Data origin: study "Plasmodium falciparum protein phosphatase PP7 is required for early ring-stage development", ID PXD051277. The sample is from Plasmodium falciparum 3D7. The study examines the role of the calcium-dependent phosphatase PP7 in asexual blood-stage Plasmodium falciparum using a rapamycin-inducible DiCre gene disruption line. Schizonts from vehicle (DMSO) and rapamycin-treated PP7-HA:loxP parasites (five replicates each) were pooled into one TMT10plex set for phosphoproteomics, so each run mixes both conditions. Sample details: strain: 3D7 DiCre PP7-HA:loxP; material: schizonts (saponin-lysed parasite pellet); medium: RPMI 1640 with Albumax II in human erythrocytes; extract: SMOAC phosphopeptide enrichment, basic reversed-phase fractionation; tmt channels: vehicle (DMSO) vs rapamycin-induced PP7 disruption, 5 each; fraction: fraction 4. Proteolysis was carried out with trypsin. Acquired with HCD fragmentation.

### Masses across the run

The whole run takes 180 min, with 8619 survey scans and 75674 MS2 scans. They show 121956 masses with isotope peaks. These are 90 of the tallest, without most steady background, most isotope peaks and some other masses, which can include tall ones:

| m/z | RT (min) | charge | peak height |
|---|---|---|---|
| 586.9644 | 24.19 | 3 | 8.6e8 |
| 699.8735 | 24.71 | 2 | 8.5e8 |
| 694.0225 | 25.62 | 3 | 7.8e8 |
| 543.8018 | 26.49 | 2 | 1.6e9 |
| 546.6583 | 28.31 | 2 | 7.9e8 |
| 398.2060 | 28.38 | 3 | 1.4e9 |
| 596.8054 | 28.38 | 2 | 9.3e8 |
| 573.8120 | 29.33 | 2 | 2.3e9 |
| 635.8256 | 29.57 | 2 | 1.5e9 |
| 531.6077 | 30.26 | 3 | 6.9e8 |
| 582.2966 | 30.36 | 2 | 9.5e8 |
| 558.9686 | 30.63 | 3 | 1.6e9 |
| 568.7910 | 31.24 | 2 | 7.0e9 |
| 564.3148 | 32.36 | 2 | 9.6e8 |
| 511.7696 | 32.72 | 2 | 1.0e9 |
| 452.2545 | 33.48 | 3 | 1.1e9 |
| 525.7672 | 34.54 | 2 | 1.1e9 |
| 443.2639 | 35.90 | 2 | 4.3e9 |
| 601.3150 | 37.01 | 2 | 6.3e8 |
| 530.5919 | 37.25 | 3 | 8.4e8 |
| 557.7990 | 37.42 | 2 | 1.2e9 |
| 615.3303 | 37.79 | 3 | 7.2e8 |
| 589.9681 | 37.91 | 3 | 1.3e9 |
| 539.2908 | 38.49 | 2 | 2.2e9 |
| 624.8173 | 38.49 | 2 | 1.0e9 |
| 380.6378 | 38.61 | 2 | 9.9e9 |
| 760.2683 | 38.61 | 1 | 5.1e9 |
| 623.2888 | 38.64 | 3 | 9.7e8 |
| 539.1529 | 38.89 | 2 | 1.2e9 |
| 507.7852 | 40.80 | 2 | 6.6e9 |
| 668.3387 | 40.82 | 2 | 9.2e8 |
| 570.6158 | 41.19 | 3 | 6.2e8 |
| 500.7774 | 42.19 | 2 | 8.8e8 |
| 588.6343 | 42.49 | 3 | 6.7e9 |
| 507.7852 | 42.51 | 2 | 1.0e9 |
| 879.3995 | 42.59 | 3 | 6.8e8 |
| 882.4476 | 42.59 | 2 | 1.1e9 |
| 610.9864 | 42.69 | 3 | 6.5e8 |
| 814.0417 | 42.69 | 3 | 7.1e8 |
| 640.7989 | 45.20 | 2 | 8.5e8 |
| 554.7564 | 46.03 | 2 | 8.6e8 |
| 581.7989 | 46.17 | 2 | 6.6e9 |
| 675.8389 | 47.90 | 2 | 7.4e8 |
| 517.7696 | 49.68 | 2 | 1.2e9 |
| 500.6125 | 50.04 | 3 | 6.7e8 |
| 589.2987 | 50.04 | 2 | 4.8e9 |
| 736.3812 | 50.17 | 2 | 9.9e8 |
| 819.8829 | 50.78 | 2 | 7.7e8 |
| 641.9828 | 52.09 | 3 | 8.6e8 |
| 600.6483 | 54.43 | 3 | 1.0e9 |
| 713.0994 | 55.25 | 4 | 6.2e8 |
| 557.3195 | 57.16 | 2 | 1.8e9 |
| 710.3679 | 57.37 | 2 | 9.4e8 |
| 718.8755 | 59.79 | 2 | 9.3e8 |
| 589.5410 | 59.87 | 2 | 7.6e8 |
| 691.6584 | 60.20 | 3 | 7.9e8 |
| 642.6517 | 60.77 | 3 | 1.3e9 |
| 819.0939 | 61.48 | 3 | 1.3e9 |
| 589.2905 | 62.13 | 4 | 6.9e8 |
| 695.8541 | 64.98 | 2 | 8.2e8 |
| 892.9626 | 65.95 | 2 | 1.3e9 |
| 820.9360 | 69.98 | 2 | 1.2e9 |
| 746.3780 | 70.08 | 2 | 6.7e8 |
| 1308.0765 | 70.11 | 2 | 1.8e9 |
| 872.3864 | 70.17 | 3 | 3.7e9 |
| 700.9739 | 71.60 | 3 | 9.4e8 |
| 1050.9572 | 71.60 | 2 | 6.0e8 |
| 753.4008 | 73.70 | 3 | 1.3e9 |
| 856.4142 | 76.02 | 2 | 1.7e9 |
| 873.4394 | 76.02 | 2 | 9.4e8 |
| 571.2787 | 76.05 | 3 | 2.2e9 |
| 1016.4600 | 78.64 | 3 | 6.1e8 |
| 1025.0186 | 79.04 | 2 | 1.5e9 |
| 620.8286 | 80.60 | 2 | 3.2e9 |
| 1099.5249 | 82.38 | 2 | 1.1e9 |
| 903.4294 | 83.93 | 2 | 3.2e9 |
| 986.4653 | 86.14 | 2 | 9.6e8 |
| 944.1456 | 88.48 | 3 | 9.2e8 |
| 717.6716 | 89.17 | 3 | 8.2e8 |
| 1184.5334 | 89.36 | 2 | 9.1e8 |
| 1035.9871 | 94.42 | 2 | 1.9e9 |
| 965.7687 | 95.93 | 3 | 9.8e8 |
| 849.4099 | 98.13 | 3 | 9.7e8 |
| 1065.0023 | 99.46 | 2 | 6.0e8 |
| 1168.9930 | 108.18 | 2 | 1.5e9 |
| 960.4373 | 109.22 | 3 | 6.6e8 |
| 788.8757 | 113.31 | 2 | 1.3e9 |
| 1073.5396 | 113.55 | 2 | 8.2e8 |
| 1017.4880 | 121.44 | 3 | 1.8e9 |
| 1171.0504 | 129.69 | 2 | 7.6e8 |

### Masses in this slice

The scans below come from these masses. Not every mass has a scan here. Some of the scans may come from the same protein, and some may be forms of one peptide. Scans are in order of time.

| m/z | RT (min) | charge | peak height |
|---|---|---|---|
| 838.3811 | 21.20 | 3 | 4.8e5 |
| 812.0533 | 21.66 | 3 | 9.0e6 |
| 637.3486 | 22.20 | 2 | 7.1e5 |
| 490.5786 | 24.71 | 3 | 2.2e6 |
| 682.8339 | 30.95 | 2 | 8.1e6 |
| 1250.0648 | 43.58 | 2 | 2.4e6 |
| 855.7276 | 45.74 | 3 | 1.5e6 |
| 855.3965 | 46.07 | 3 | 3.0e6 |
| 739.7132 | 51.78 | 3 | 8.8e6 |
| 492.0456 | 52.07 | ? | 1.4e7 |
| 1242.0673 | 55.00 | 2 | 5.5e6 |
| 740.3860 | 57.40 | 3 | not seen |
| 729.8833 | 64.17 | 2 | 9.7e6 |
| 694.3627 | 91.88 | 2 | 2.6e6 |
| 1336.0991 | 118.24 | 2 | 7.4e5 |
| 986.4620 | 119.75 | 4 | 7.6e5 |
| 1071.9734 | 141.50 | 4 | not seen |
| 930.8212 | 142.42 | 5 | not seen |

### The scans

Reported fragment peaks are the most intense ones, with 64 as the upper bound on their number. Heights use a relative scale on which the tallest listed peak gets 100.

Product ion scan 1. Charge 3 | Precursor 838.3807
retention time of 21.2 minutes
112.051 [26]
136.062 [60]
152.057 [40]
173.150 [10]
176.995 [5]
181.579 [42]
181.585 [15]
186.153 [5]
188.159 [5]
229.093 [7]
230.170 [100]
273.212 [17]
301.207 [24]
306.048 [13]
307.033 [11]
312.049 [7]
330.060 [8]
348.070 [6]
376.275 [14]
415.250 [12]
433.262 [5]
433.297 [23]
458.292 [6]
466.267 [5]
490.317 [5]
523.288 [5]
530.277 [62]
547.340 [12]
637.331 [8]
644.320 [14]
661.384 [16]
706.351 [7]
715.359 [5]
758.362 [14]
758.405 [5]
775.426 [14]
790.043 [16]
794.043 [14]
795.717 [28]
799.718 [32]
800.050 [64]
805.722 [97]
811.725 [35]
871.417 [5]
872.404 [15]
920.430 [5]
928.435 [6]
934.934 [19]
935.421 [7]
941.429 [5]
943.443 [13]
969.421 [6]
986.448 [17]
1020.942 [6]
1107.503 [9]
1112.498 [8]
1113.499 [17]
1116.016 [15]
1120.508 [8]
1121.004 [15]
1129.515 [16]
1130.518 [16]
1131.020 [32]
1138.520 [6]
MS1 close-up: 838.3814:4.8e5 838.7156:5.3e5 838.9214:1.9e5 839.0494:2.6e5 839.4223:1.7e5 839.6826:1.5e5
What each peak is:
tag ion	230.170
a1	273.212
b1	301.207
y1	376.275
b2	415.250
y2	433.297
y6++	466.267
y7++	523.288
b3	530.277
y3	547.340
y9++	637.331
b4	644.320
y4	661.384
y11-H3PO4++	715.359
b5	758.362
y5-NH3	758.405
y5	775.426
prec-H3PO4+++	805.722
b6	872.404
y15-H3PO4++	943.443
b7-NH3	969.421
b7	986.448
Putative IDs:
1) [+229.1629]-ANDNNNNSS[+79.9663]NNNRNNNGK[+229.1629] [favoured, 70%]
2) [+229.1629]-ANDNNNNS[+79.9663]SNNNRNNNGK[+229.1629] [outside chance, 30%]
Positional isomers that this scan does not fully resolve.
Protein: CCR4-associated factor 1 (PF3D7_0811300, C0H4T9)

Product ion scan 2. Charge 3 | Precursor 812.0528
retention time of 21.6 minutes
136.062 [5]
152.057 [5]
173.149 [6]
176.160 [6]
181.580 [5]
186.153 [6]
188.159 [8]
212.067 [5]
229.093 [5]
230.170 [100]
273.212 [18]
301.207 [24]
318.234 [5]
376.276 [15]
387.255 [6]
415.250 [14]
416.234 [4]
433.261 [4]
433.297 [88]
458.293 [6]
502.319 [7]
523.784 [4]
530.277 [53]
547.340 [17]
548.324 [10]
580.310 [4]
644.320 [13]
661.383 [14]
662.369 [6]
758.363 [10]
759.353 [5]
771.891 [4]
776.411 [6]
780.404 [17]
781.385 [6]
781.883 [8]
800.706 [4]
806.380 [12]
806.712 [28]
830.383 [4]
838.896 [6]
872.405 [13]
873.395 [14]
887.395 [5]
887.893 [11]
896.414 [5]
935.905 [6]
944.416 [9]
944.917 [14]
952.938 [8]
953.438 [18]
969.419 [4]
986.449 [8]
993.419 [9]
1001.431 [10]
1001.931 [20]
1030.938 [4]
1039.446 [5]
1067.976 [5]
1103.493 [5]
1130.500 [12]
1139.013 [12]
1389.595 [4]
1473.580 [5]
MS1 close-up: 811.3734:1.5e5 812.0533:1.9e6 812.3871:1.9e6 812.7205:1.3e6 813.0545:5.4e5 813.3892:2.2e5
What each peak is:
int. NN	229.093
tag ion	230.170
a1	273.212
b1	301.207
y1	376.276
a2	387.255
b2	415.250
y2	433.297
y7++	523.784
b3	530.277
y3	547.340
b4	644.320
y4	661.383
b5	758.363
y5	776.411
y12++	781.883
prec-NH3+++	806.380
prec-NH3+++ 13C	806.712
y13-NH3++	830.383
y13++	838.896
b6	872.405
b14++	887.395
b15-NH3++	935.905
b15++	944.416
b15++ 13C	944.917
y15++	952.938
y15++ 13C	953.438
b7-NH3	969.419
b7	986.449
b16++	1001.431
b16++ 13C	1001.931
Putative IDs:
1) [+229.1629]-ANDNNNNSSNNNRN[+0.9840]NNGK[+229.1629] [uncertain, 50%]
2) [+229.1629]-ANDNNNNSSNNNRNNN[+0.9840]GK[+229.1629] [uncertain, 40%]
Positional isomers that this scan does not fully resolve.
Protein: CCR4-associated factor 1 (PF3D7_0811300, C0H4T9)

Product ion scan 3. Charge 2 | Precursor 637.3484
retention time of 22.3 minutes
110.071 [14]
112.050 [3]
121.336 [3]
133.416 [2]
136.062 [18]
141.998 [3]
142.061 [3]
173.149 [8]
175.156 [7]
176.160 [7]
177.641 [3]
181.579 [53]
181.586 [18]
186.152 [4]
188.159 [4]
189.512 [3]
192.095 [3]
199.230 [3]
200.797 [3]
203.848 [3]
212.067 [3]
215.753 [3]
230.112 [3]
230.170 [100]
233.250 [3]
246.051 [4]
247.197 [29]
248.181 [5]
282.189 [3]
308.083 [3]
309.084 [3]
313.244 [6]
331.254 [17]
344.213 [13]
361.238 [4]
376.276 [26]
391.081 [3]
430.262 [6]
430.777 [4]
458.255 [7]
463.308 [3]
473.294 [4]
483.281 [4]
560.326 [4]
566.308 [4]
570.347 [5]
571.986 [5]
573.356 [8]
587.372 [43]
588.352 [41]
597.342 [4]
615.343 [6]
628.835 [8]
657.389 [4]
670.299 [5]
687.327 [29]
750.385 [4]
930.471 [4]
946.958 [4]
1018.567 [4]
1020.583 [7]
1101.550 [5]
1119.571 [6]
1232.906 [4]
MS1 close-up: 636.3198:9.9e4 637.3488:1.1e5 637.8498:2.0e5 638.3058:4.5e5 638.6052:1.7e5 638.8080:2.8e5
What each peak is: none
Putative IDs: unknown

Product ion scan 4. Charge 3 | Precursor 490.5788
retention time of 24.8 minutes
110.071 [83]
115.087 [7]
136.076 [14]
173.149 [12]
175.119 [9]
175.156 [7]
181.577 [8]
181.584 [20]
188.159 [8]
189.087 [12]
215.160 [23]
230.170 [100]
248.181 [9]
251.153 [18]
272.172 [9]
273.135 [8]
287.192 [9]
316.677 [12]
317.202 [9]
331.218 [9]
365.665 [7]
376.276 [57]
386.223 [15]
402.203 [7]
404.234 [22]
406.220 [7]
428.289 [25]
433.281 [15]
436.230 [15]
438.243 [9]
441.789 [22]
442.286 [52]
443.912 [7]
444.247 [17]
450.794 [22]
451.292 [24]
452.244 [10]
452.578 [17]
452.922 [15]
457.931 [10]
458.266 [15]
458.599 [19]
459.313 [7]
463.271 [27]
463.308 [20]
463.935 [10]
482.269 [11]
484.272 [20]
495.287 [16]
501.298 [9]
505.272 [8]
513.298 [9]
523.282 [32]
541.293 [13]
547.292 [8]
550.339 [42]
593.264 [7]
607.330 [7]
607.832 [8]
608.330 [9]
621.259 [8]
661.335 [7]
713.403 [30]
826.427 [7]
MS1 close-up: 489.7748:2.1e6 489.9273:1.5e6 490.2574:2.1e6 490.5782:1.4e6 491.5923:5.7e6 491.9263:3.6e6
What each peak is: none
Putative IDs: no peptide assigned

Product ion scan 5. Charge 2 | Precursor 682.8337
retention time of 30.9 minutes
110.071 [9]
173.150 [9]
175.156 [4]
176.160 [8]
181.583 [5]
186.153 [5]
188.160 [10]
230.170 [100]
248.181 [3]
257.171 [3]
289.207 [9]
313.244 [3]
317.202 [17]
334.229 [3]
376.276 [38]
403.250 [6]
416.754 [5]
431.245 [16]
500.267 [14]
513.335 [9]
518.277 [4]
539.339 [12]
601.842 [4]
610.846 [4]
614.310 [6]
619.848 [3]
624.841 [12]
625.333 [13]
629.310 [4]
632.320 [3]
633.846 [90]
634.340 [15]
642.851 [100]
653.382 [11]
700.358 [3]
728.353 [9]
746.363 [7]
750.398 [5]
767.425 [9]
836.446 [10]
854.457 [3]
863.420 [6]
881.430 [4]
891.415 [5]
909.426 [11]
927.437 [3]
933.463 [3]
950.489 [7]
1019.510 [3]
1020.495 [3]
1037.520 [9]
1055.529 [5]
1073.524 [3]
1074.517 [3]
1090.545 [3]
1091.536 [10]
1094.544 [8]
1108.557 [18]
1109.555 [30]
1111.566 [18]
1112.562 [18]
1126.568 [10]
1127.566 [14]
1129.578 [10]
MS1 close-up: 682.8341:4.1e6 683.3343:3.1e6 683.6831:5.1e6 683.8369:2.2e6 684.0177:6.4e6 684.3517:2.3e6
What each peak is:
tag ion	230.170
a1	289.207
b1	317.202
y1	376.276
a2	403.250
b2	431.245
b3-H3PO4	500.267
y2	539.339
b4-H3PO4	614.310
prec-H3PO4++	633.846
y3	653.382
b5-H3PO4	728.353
y4-NH3	750.398
y4	767.425
y5-H3PO4	836.446
b6-H3PO4	891.415
y6-H3PO4	950.489
Putative IDs:
1) [+229.1629]-SNS[+79.9663]NNYK[+229.1629] [secure, 99%]
Protein: Uncharacterized protein (PF3D7_1366700, Q8ID41)

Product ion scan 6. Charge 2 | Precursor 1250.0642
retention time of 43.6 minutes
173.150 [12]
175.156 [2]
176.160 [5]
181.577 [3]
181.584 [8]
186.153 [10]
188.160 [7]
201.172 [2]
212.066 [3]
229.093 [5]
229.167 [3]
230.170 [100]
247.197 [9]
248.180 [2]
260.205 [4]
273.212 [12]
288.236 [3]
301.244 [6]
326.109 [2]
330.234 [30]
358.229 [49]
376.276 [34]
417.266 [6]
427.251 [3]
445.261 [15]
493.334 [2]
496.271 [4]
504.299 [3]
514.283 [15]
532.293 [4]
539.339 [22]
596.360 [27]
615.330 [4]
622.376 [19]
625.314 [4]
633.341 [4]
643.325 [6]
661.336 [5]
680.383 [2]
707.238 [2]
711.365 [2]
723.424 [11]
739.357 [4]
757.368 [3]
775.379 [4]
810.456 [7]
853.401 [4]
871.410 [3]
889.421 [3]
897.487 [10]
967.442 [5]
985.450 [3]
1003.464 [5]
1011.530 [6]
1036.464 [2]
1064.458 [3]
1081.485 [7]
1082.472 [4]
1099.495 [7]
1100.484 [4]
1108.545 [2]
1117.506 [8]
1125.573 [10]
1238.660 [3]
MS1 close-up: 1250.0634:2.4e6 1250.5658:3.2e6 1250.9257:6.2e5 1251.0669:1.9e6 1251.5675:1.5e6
What each peak is:
int. NN	229.093
tag ion	230.170
a1	330.234
b1	358.229
y1	376.276
a2	417.266
b2-H2O	427.251
b2	445.261
a3	504.299
b3-H2O	514.283
b3	532.293
y2	539.339
y3-CH4SO	622.376
a4	633.341
b4-H2O	643.325
b4	661.336
y4-CH4SO	723.424
b5-H2O	757.368
b5	775.379
b6-H2O	871.410
b6	889.421
b7-H2O	985.450
b7	1003.464
b8-H2O	1099.495
b8-NH3	1100.484
b8	1117.506
Putative IDs:
1) [+229.1629]-QSSENNNNINNSS[+79.9663]TM[+15.9949]YK[+229.1629] [uncertain, 40%]
2) [+229.1629]-QSSENNNNINNS[+79.9663]STM[+15.9949]YK[+229.1629] [outside chance, 30%]
3) [+229.1629]-QSSENNNNINNSST[+79.9663]M[+15.9949]YK[+229.1629] [outside chance, 25%]
Positional isomers that this scan does not fully resolve.
Protein: CCR4-associated factor 1 (PF3D7_0811300, C0H4T9)

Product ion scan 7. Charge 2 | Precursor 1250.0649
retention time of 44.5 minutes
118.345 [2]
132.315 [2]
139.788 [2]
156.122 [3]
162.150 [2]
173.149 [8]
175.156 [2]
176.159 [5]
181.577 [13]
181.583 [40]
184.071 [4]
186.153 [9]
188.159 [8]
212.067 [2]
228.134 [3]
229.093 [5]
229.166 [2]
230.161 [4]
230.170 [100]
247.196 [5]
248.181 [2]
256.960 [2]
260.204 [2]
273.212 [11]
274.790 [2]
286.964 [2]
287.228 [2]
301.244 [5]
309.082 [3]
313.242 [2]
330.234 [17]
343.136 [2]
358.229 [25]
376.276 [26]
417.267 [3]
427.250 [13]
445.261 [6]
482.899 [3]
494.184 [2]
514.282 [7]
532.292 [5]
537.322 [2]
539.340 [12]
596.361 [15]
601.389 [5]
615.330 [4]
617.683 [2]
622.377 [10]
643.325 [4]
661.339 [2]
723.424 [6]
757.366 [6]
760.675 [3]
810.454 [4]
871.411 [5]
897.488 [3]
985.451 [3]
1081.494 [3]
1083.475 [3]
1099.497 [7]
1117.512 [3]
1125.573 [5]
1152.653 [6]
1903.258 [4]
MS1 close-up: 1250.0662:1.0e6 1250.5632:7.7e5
What each peak is:
tag ion	230.170
a1	330.234
int. NNN	343.136
b1	358.229
y1	376.276
a2	417.267
b2-H2O	427.250
b2	445.261
b3-H2O	514.282
b3	532.292
y2	539.340
y3-CH4SO	622.377
b4-H2O	643.325
b4	661.339
y4-CH4SO	723.424
b5-H2O	757.366
b6-H2O	871.411
b7-H2O	985.451
b8-H2O	1099.497
b8	1117.512
Putative IDs:
1) [+229.1629]-QSSENNNNINNSS[+79.9663]TM[+15.9949]YK[+229.1629] [outside chance, 25%]
2) [+229.1629]-QSS[+79.9663]ENNNNINNSSTM[+15.9949]YK[+229.1629] [outside chance, 20%]
3) [+229.1629]-QSSENNNNINNS[+79.9663]STM[+15.9949]YK[+229.1629] [outside chance, 20%]
4) [+229.1629]-QSSENNNNINNSST[+79.9663]M[+15.9949]YK[+229.1629] [outside chance, 15%]
Positional isomers that this scan does not fully resolve.
Protein: CCR4-associated factor 1 (PF3D7_0811300, C0H4T9)

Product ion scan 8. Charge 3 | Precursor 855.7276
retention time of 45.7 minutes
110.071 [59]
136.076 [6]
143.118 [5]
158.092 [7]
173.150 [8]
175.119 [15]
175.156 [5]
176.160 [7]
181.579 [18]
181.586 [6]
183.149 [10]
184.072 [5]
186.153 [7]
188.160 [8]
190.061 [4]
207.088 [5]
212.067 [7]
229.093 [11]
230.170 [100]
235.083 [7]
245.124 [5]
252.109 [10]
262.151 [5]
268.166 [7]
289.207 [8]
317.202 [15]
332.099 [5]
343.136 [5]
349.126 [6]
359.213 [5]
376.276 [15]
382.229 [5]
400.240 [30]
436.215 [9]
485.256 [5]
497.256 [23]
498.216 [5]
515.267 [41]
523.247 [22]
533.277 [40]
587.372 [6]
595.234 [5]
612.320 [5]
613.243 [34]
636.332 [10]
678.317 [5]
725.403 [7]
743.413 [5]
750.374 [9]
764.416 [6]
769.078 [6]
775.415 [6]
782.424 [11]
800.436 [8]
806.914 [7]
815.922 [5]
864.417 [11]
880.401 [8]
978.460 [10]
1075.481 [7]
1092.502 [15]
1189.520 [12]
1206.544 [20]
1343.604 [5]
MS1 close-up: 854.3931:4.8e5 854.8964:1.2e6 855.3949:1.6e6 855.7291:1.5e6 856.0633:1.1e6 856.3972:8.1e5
What each peak is:
imm. H	110.071
y1-NH3	158.092
y1	175.119
int. NN	229.093
tag ion	230.170
y2-NH3	245.124
int. NH	252.109
y2	262.151
int. PIG	268.166
a1	289.207
b1	317.202
int. NNN	343.136
b2-H3PO4	400.240
y4	436.215
b2	498.216
b3-H3PO4	515.267
y5	523.247
b3-H2O	595.234
b4-H3PO4	612.320
b3	613.243
y6	636.332
b5-H3PO4	725.403
y7	750.374
b6-H3PO4	782.424
y8	864.417
b6	880.401
y9	978.460
y10-NH3	1075.481
y10	1092.502
y11-NH3	1189.520
y11	1206.544
y12	1343.604
Putative IDs:
1) [+229.1629]-ST[+79.9663]DPIGINNHNNNNNLSSSSR with an M+1 precursor [probable, 90%]
2) [+229.1629]-S[+79.9663]TDPIGINNHNNNNNLSSSSR with an M+1 precursor [outside chance, 5%]
Positional isomers that this scan does not fully resolve.
Protein: CCR4-associated factor 1 (PF3D7_0811300, C0H4T9)

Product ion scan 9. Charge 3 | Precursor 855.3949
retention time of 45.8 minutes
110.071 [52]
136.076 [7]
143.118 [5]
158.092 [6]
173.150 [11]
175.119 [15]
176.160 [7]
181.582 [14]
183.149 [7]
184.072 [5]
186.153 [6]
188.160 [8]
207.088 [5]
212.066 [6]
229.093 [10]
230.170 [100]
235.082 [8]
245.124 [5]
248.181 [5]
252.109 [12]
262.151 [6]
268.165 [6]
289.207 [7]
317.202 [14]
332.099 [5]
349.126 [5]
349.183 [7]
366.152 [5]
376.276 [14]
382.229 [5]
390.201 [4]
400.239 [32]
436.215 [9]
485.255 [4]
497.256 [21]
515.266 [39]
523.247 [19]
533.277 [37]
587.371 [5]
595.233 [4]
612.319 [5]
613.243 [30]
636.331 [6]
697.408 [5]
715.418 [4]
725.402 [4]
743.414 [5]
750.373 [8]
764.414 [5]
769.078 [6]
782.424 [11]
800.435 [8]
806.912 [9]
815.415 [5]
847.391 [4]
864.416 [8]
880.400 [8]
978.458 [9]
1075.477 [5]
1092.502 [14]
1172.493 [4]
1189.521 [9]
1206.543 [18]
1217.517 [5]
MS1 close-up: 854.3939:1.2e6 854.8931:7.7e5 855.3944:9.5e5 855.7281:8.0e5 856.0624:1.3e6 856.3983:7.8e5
What each peak is:
imm. H	110.071
y1-NH3	158.092
y1	175.119
int. NN	229.093
tag ion	230.170
y2-NH3	245.124
int. NH	252.109
y2	262.151
int. PIG	268.165
a1	289.207
b1	317.202
y3	349.183
int. NNH	366.152
b2-H3PO4	400.239
y4	436.215
b3-H3PO4	515.266
y5	523.247
b3-H2O	595.233
b4-H3PO4	612.319
b3	613.243
y6	636.331
b5-H3PO4	725.402
y7	750.373
b6-H3PO4	782.424
y8-NH3	847.391
y8	864.416
b6	880.400
y9	978.458
y10-NH3	1075.477
y10	1092.502
y11-NH3	1189.521
y11	1206.543
Putative IDs:
1) [+229.1629]-ST[+79.9663]DPIGINNHNNNNNLSSSSR [probable, 95%]
Protein: CCR4-associated factor 1 (PF3D7_0811300, C0H4T9)

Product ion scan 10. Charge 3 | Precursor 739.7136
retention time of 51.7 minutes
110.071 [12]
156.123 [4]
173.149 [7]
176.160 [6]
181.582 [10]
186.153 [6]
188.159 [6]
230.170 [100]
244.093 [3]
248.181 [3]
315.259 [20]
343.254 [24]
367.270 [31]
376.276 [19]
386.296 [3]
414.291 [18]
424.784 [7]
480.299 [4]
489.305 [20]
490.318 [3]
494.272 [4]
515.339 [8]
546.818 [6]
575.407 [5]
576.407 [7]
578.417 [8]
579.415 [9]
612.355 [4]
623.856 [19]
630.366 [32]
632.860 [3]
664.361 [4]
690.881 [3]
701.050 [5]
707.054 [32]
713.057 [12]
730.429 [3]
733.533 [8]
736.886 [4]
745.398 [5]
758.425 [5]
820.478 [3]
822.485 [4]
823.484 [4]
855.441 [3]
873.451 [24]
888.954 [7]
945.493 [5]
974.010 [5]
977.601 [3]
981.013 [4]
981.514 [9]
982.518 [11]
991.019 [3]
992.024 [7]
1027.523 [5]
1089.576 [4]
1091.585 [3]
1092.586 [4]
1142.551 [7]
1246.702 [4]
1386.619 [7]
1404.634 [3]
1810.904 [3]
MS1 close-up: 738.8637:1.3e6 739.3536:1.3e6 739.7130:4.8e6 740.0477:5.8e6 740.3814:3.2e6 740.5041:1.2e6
What each peak is:
tag ion	230.170
int. DQ	244.093
a1	315.259
b1	343.254
y2++	367.270
y1	376.276
a2	386.296
b2	414.291
y3++	424.784
y4-H2O++	480.299
y4++	489.305
b3	515.339
y5++	546.818
b4-H2O	612.355
y7-H3PO4++	623.856
b4	630.366
prec-H3PO4+++	707.054
a5	730.429
y2	733.533
y9-H3PO4++	745.398
b5	758.425
b6-H2O	855.441
b6	873.451
y12-H3PO4++	888.954
y4	977.601
b8-H3PO4	1027.523
b9-H3PO4	1142.551
y7-H3PO4	1246.702
b11-H3PO4	1386.619
Putative IDs:
1) [+229.1629]-LATDQDAT[+79.9663]DEDK[+229.1629]K[+229.1629] [secure, 99%]
Protein: ABC transporter E family member 1, putative (PF3D7_1368200, Q8I6Z4)

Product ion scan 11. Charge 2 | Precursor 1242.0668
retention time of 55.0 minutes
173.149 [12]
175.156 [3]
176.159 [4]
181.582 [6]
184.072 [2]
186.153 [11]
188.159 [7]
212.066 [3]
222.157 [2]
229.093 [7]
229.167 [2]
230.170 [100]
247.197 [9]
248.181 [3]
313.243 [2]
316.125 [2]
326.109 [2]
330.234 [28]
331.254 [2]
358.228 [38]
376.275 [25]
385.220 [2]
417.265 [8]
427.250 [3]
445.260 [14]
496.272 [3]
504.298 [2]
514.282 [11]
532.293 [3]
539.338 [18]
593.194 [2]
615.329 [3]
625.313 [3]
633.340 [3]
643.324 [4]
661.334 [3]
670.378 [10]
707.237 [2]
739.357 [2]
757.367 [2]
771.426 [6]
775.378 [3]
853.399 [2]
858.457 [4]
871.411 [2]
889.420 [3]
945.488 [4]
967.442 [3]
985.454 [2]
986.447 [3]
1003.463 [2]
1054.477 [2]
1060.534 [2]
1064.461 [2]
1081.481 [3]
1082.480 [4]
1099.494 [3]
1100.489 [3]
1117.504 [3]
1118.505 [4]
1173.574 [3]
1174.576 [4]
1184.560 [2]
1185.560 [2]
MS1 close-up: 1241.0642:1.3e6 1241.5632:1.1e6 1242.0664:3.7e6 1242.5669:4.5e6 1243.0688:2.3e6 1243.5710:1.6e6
What each peak is:
int. NN	229.093
tag ion	230.170
a1	330.234
b1	358.228
y1	376.275
a2	417.265
b2-H2O	427.250
b2	445.260
a3	504.298
b3-H2O	514.282
b3	532.293
y2	539.338
a4	633.340
b4-H2O	643.324
b4	661.334
y3	670.378
b5-H2O	757.367
y4	771.426
b5	775.378
y5	858.457
b6-H2O	871.411
b6	889.420
b7-H2O	985.454
b7	1003.463
b8-H2O	1099.494
b8-NH3	1100.489
b8	1117.504
b8 13C	1118.505
Putative IDs:
1) [+229.1629]-QSSENNNNINNS[+79.9663]STMYK[+229.1629] [probable, 95%]
Protein: CCR4-associated factor 1 (PF3D7_0811300, C0H4T9)

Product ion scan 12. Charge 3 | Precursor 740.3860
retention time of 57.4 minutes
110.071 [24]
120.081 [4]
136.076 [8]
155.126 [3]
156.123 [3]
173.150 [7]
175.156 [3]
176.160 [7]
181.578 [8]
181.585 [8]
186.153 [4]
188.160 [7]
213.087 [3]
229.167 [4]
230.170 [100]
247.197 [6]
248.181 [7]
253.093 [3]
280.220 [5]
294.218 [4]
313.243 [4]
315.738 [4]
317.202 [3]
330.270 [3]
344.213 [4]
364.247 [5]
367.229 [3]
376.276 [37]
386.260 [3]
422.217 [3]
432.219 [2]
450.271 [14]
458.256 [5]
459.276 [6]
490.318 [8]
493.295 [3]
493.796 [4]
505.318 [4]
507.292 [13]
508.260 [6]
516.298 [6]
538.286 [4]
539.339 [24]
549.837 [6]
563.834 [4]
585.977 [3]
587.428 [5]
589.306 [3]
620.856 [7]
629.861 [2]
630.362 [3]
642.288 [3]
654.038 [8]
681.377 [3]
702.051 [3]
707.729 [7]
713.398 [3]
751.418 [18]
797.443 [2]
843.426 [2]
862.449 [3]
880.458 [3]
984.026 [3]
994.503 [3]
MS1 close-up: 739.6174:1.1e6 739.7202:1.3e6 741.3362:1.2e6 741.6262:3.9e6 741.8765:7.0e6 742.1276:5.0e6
What each peak is:
imm. Y	136.076
tag ion	230.170
b1++	294.218
b3-H3PO4++	364.247
y1	376.276
y5-NH3++	432.219
b5-H3PO4++	450.271
b6-H3PO4++	507.292
y2	539.339
b7-H3PO4++	563.834
b1	587.428
b8-H3PO4++	620.856
y4	751.418
y5-H2O	862.449
y5	880.458
y6	994.503
Putative IDs:
1) [+229.1629]-K[+229.1629]AS[+79.9663]GDNLNEPDYK[+229.1629] with an M+1 precursor [secure, 99%]
Protein: CCR4-associated factor 1 (PF3D7_0811300, C0H4T9)

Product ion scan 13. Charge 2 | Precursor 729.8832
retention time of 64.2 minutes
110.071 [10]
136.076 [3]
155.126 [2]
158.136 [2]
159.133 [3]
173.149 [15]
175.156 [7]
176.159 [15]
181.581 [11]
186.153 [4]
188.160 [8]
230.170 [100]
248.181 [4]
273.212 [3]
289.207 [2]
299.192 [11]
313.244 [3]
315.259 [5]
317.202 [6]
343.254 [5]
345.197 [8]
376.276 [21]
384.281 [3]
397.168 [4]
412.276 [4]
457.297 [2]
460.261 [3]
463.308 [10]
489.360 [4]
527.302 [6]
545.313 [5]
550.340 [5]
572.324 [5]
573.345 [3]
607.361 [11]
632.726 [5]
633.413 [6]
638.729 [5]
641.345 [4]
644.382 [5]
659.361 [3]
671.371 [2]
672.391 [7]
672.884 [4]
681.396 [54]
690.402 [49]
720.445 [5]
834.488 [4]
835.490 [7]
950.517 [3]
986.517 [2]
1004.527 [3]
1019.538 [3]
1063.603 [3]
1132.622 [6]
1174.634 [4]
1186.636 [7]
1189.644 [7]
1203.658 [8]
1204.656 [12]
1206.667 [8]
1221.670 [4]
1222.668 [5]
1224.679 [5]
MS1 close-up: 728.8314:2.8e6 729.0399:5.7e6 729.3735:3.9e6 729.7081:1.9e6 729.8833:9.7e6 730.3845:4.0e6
What each peak is:
tag ion	230.170
y1	376.276
b1	397.168
b2-H3PO4	412.276
y2	463.308
b3-H3PO4	527.302
y3	550.340
y4	607.361
b4-H3PO4	641.345
y5	720.445
y6	834.488
Putative IDs:
1) [+229.1629]-S[+79.9663]IDNLGSSK[+229.1629] [probable, 90%]
Protein: CCR4-associated factor 1 (PF3D7_0811300, C0H4T9)

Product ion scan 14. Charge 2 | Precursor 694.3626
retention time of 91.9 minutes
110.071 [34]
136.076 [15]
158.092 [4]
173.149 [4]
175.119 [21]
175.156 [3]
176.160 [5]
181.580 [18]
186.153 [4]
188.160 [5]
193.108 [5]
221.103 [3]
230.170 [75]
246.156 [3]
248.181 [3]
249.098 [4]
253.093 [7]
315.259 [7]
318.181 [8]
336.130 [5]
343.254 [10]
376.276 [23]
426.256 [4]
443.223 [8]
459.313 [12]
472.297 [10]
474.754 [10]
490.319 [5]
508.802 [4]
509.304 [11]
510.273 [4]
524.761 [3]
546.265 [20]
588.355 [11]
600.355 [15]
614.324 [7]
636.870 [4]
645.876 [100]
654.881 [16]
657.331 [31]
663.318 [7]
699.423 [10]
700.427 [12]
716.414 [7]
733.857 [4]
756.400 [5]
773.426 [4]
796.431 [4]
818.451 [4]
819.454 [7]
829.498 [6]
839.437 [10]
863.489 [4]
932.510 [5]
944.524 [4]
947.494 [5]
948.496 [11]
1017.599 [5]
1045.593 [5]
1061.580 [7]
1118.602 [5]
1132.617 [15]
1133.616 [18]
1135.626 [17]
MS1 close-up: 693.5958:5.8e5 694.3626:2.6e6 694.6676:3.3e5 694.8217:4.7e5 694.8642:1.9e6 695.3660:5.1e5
What each peak is:
imm. Y	136.076
y1-NH3	158.092
y1	175.119
tag ion	230.170
y2	246.156
a1	315.259
b1	343.254
b2	472.297
b3	600.355
b4	699.423
y7-H3PO4	818.451
y8-H3PO4	947.494
Putative IDs:
1) [+229.1629]-LEQVYS[+79.9663]IAR [probable, 90%]
Protein: 60S ribosomal protein L12, putative (PF3D7_0517000, Q8I3T8)

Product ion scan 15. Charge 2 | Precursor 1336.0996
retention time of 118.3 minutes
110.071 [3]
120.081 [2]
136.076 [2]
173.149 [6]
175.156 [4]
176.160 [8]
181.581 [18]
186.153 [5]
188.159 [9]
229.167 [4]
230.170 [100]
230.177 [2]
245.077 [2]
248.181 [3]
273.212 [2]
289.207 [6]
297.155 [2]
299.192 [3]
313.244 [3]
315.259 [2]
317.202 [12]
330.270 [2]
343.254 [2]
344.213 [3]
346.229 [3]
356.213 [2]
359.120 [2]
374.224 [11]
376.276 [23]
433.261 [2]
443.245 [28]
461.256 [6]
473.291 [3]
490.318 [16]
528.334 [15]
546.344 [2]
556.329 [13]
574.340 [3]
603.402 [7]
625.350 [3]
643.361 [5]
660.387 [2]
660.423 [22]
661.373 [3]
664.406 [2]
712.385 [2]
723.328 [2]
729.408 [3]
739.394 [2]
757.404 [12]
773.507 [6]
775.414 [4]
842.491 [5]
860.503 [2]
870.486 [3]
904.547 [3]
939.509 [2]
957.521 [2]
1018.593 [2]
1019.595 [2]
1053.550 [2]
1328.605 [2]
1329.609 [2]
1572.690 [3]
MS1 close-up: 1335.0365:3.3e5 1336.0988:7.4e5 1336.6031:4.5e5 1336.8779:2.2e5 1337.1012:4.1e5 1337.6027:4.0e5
What each peak is:
tag ion	230.170
int. DE	245.077
a1	289.207
b1	317.202
a2	346.229
b2-H2O	356.213
int. DEN	359.120
b2	374.224
y1	376.276
a3	433.261
b3-H2O	443.245
b3	461.256
y2-NH3	473.291
y2	490.318
a4	546.344
b4-H2O	556.329
b4	574.340
y3	603.402
b5-H3PO4	643.361
y4	660.423
b5-H2O	723.328
b6-H3PO4	757.404
y5	773.507
b7-H3PO4	870.486
y6	904.547
y7	1018.593
y7 13C	1019.595
Putative IDs:
1) [+229.1629]-SGSIS[+79.9663]NIS[+79.9663]NC[+57.0215]DENMIGLNK[+229.1629] [probable, 90%]
2) [+229.1629]-SGS[+79.9663]ISNIS[+79.9663]NC[+57.0215]DENMIGLNK[+229.1629] [outside chance, 10%]
Positional isomers that this scan does not fully resolve.
Protein: CCR4-associated factor 1 (PF3D7_0811300, C0H4T9)

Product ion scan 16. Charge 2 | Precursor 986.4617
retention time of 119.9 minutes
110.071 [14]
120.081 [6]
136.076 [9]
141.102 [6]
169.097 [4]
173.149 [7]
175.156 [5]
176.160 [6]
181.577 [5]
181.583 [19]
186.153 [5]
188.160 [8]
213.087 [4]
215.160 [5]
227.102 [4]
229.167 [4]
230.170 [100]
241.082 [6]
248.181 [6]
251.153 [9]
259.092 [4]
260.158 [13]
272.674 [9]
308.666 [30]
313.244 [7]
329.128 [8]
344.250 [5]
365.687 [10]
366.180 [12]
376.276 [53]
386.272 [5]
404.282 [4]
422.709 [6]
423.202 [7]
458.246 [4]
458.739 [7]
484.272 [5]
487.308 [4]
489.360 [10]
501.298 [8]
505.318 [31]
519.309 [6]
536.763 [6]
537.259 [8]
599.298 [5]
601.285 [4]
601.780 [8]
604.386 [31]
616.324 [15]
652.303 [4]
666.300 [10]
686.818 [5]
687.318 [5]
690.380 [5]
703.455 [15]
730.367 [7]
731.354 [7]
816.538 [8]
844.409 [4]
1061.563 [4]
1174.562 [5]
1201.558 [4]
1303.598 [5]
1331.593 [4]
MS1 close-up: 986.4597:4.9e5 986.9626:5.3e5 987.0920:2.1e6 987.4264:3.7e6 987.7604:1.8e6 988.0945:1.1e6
What each peak is: none
Putative IDs: unknown

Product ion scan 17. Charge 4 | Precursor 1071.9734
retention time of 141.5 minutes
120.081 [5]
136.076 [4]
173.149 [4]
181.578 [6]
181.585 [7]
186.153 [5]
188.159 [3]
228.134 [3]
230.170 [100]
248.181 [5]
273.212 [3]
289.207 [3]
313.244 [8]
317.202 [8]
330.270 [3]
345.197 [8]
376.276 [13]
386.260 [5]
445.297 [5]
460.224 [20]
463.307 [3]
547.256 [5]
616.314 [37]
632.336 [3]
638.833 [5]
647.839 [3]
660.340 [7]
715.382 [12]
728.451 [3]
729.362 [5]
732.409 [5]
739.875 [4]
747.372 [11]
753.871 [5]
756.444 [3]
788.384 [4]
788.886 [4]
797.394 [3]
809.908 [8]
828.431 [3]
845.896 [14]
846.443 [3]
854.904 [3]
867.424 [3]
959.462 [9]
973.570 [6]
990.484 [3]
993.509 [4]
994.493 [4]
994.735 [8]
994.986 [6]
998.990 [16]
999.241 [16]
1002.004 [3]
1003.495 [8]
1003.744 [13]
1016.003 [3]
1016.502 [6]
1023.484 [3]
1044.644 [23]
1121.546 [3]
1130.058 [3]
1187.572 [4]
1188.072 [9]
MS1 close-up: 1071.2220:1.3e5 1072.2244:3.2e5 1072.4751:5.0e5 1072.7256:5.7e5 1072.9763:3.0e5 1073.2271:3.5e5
What each peak is: none
Putative IDs: unknown

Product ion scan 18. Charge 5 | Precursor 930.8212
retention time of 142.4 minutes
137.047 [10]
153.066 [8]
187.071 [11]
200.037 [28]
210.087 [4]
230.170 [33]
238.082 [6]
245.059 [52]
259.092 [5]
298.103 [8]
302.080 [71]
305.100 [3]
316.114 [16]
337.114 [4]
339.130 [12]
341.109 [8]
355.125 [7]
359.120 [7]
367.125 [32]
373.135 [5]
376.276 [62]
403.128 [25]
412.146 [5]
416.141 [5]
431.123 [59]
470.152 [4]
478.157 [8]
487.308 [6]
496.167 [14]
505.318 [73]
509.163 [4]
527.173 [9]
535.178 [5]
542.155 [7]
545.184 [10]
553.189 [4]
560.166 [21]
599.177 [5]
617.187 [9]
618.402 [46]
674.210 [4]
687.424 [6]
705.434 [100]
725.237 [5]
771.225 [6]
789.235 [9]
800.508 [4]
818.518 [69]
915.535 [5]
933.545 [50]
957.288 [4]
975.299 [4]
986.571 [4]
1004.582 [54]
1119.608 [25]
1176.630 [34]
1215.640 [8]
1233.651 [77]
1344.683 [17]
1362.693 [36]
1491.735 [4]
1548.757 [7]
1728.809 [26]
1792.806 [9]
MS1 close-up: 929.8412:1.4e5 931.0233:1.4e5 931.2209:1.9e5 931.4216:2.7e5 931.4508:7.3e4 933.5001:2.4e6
What each peak is: none
Putative IDs: unidentified

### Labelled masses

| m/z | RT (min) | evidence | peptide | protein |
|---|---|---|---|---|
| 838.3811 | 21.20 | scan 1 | [+229.1629]-ANDNNNNSS[+79.9663]NNNRNNNGK[+229.1629] (site uncertain) | CCR4-associated factor 1 (C0H4T9) |
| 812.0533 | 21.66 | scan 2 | [+229.1629]-ANDNNNNSSNNNRN[+0.9840]NNGK[+229.1629] (site uncertain) | CCR4-associated factor 1 (C0H4T9) |
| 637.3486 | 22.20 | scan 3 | unassigned | - |
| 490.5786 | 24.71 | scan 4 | unassigned | - |
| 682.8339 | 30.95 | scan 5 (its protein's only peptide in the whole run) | [+229.1629]-SNS[+79.9663]NNYK[+229.1629] | Uncharacterized protein (Q8ID41) (rests on one peptide) |
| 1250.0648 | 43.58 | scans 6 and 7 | [+229.1629]-QSSENNNNINNSS[+79.9663]TM[+15.9949]YK[+229.1629] (site uncertain) | CCR4-associated factor 1 (C0H4T9) |
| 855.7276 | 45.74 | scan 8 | [+229.1629]-ST[+79.9663]DPIGINNHNNNNNLSSSSR with an M+1 precursor (site uncertain) | CCR4-associated factor 1 (C0H4T9) |
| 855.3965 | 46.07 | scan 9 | [+229.1629]-ST[+79.9663]DPIGINNHNNNNNLSSSSR | CCR4-associated factor 1 (C0H4T9) |
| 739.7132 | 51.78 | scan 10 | [+229.1629]-LATDQDAT[+79.9663]DEDK[+229.1629]K[+229.1629] | ABC transporter E family member 1, putative (Q8I6Z4) |
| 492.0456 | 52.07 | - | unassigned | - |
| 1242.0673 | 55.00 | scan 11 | [+229.1629]-QSSENNNNINNS[+79.9663]STMYK[+229.1629] | CCR4-associated factor 1 (C0H4T9) |
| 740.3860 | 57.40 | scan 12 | [+229.1629]-K[+229.1629]AS[+79.9663]GDNLNEPDYK[+229.1629] with an M+1 precursor | CCR4-associated factor 1 (C0H4T9) |
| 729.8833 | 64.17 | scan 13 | [+229.1629]-S[+79.9663]IDNLGSSK[+229.1629] | CCR4-associated factor 1 (C0H4T9) |
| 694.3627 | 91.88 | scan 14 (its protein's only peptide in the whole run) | [+229.1629]-LEQVYS[+79.9663]IAR | 60S ribosomal protein L12, putative (Q8I3T8) (rests on one peptide) |
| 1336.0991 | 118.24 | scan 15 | [+229.1629]-SGSIS[+79.9663]NIS[+79.9663]NC[+57.0215]DENMIGLNK[+229.1629] (site uncertain) | CCR4-associated factor 1 (C0H4T9) |
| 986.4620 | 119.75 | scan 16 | unassigned | - |
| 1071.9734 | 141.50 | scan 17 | unassigned | - |
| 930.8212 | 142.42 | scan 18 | unassigned | - |

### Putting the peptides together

- Scans 1, 2, 6, 7, 8, 9, 11, 12, 13 and 15: 6 peptides of CCR4-associated factor 1 (PF3D7_0811300, C0H4T9). These scans cover residues 490-510, 696-714, 834-842, 1150-1167, 1196-1208 and 1703-1719 of its 1774 residues.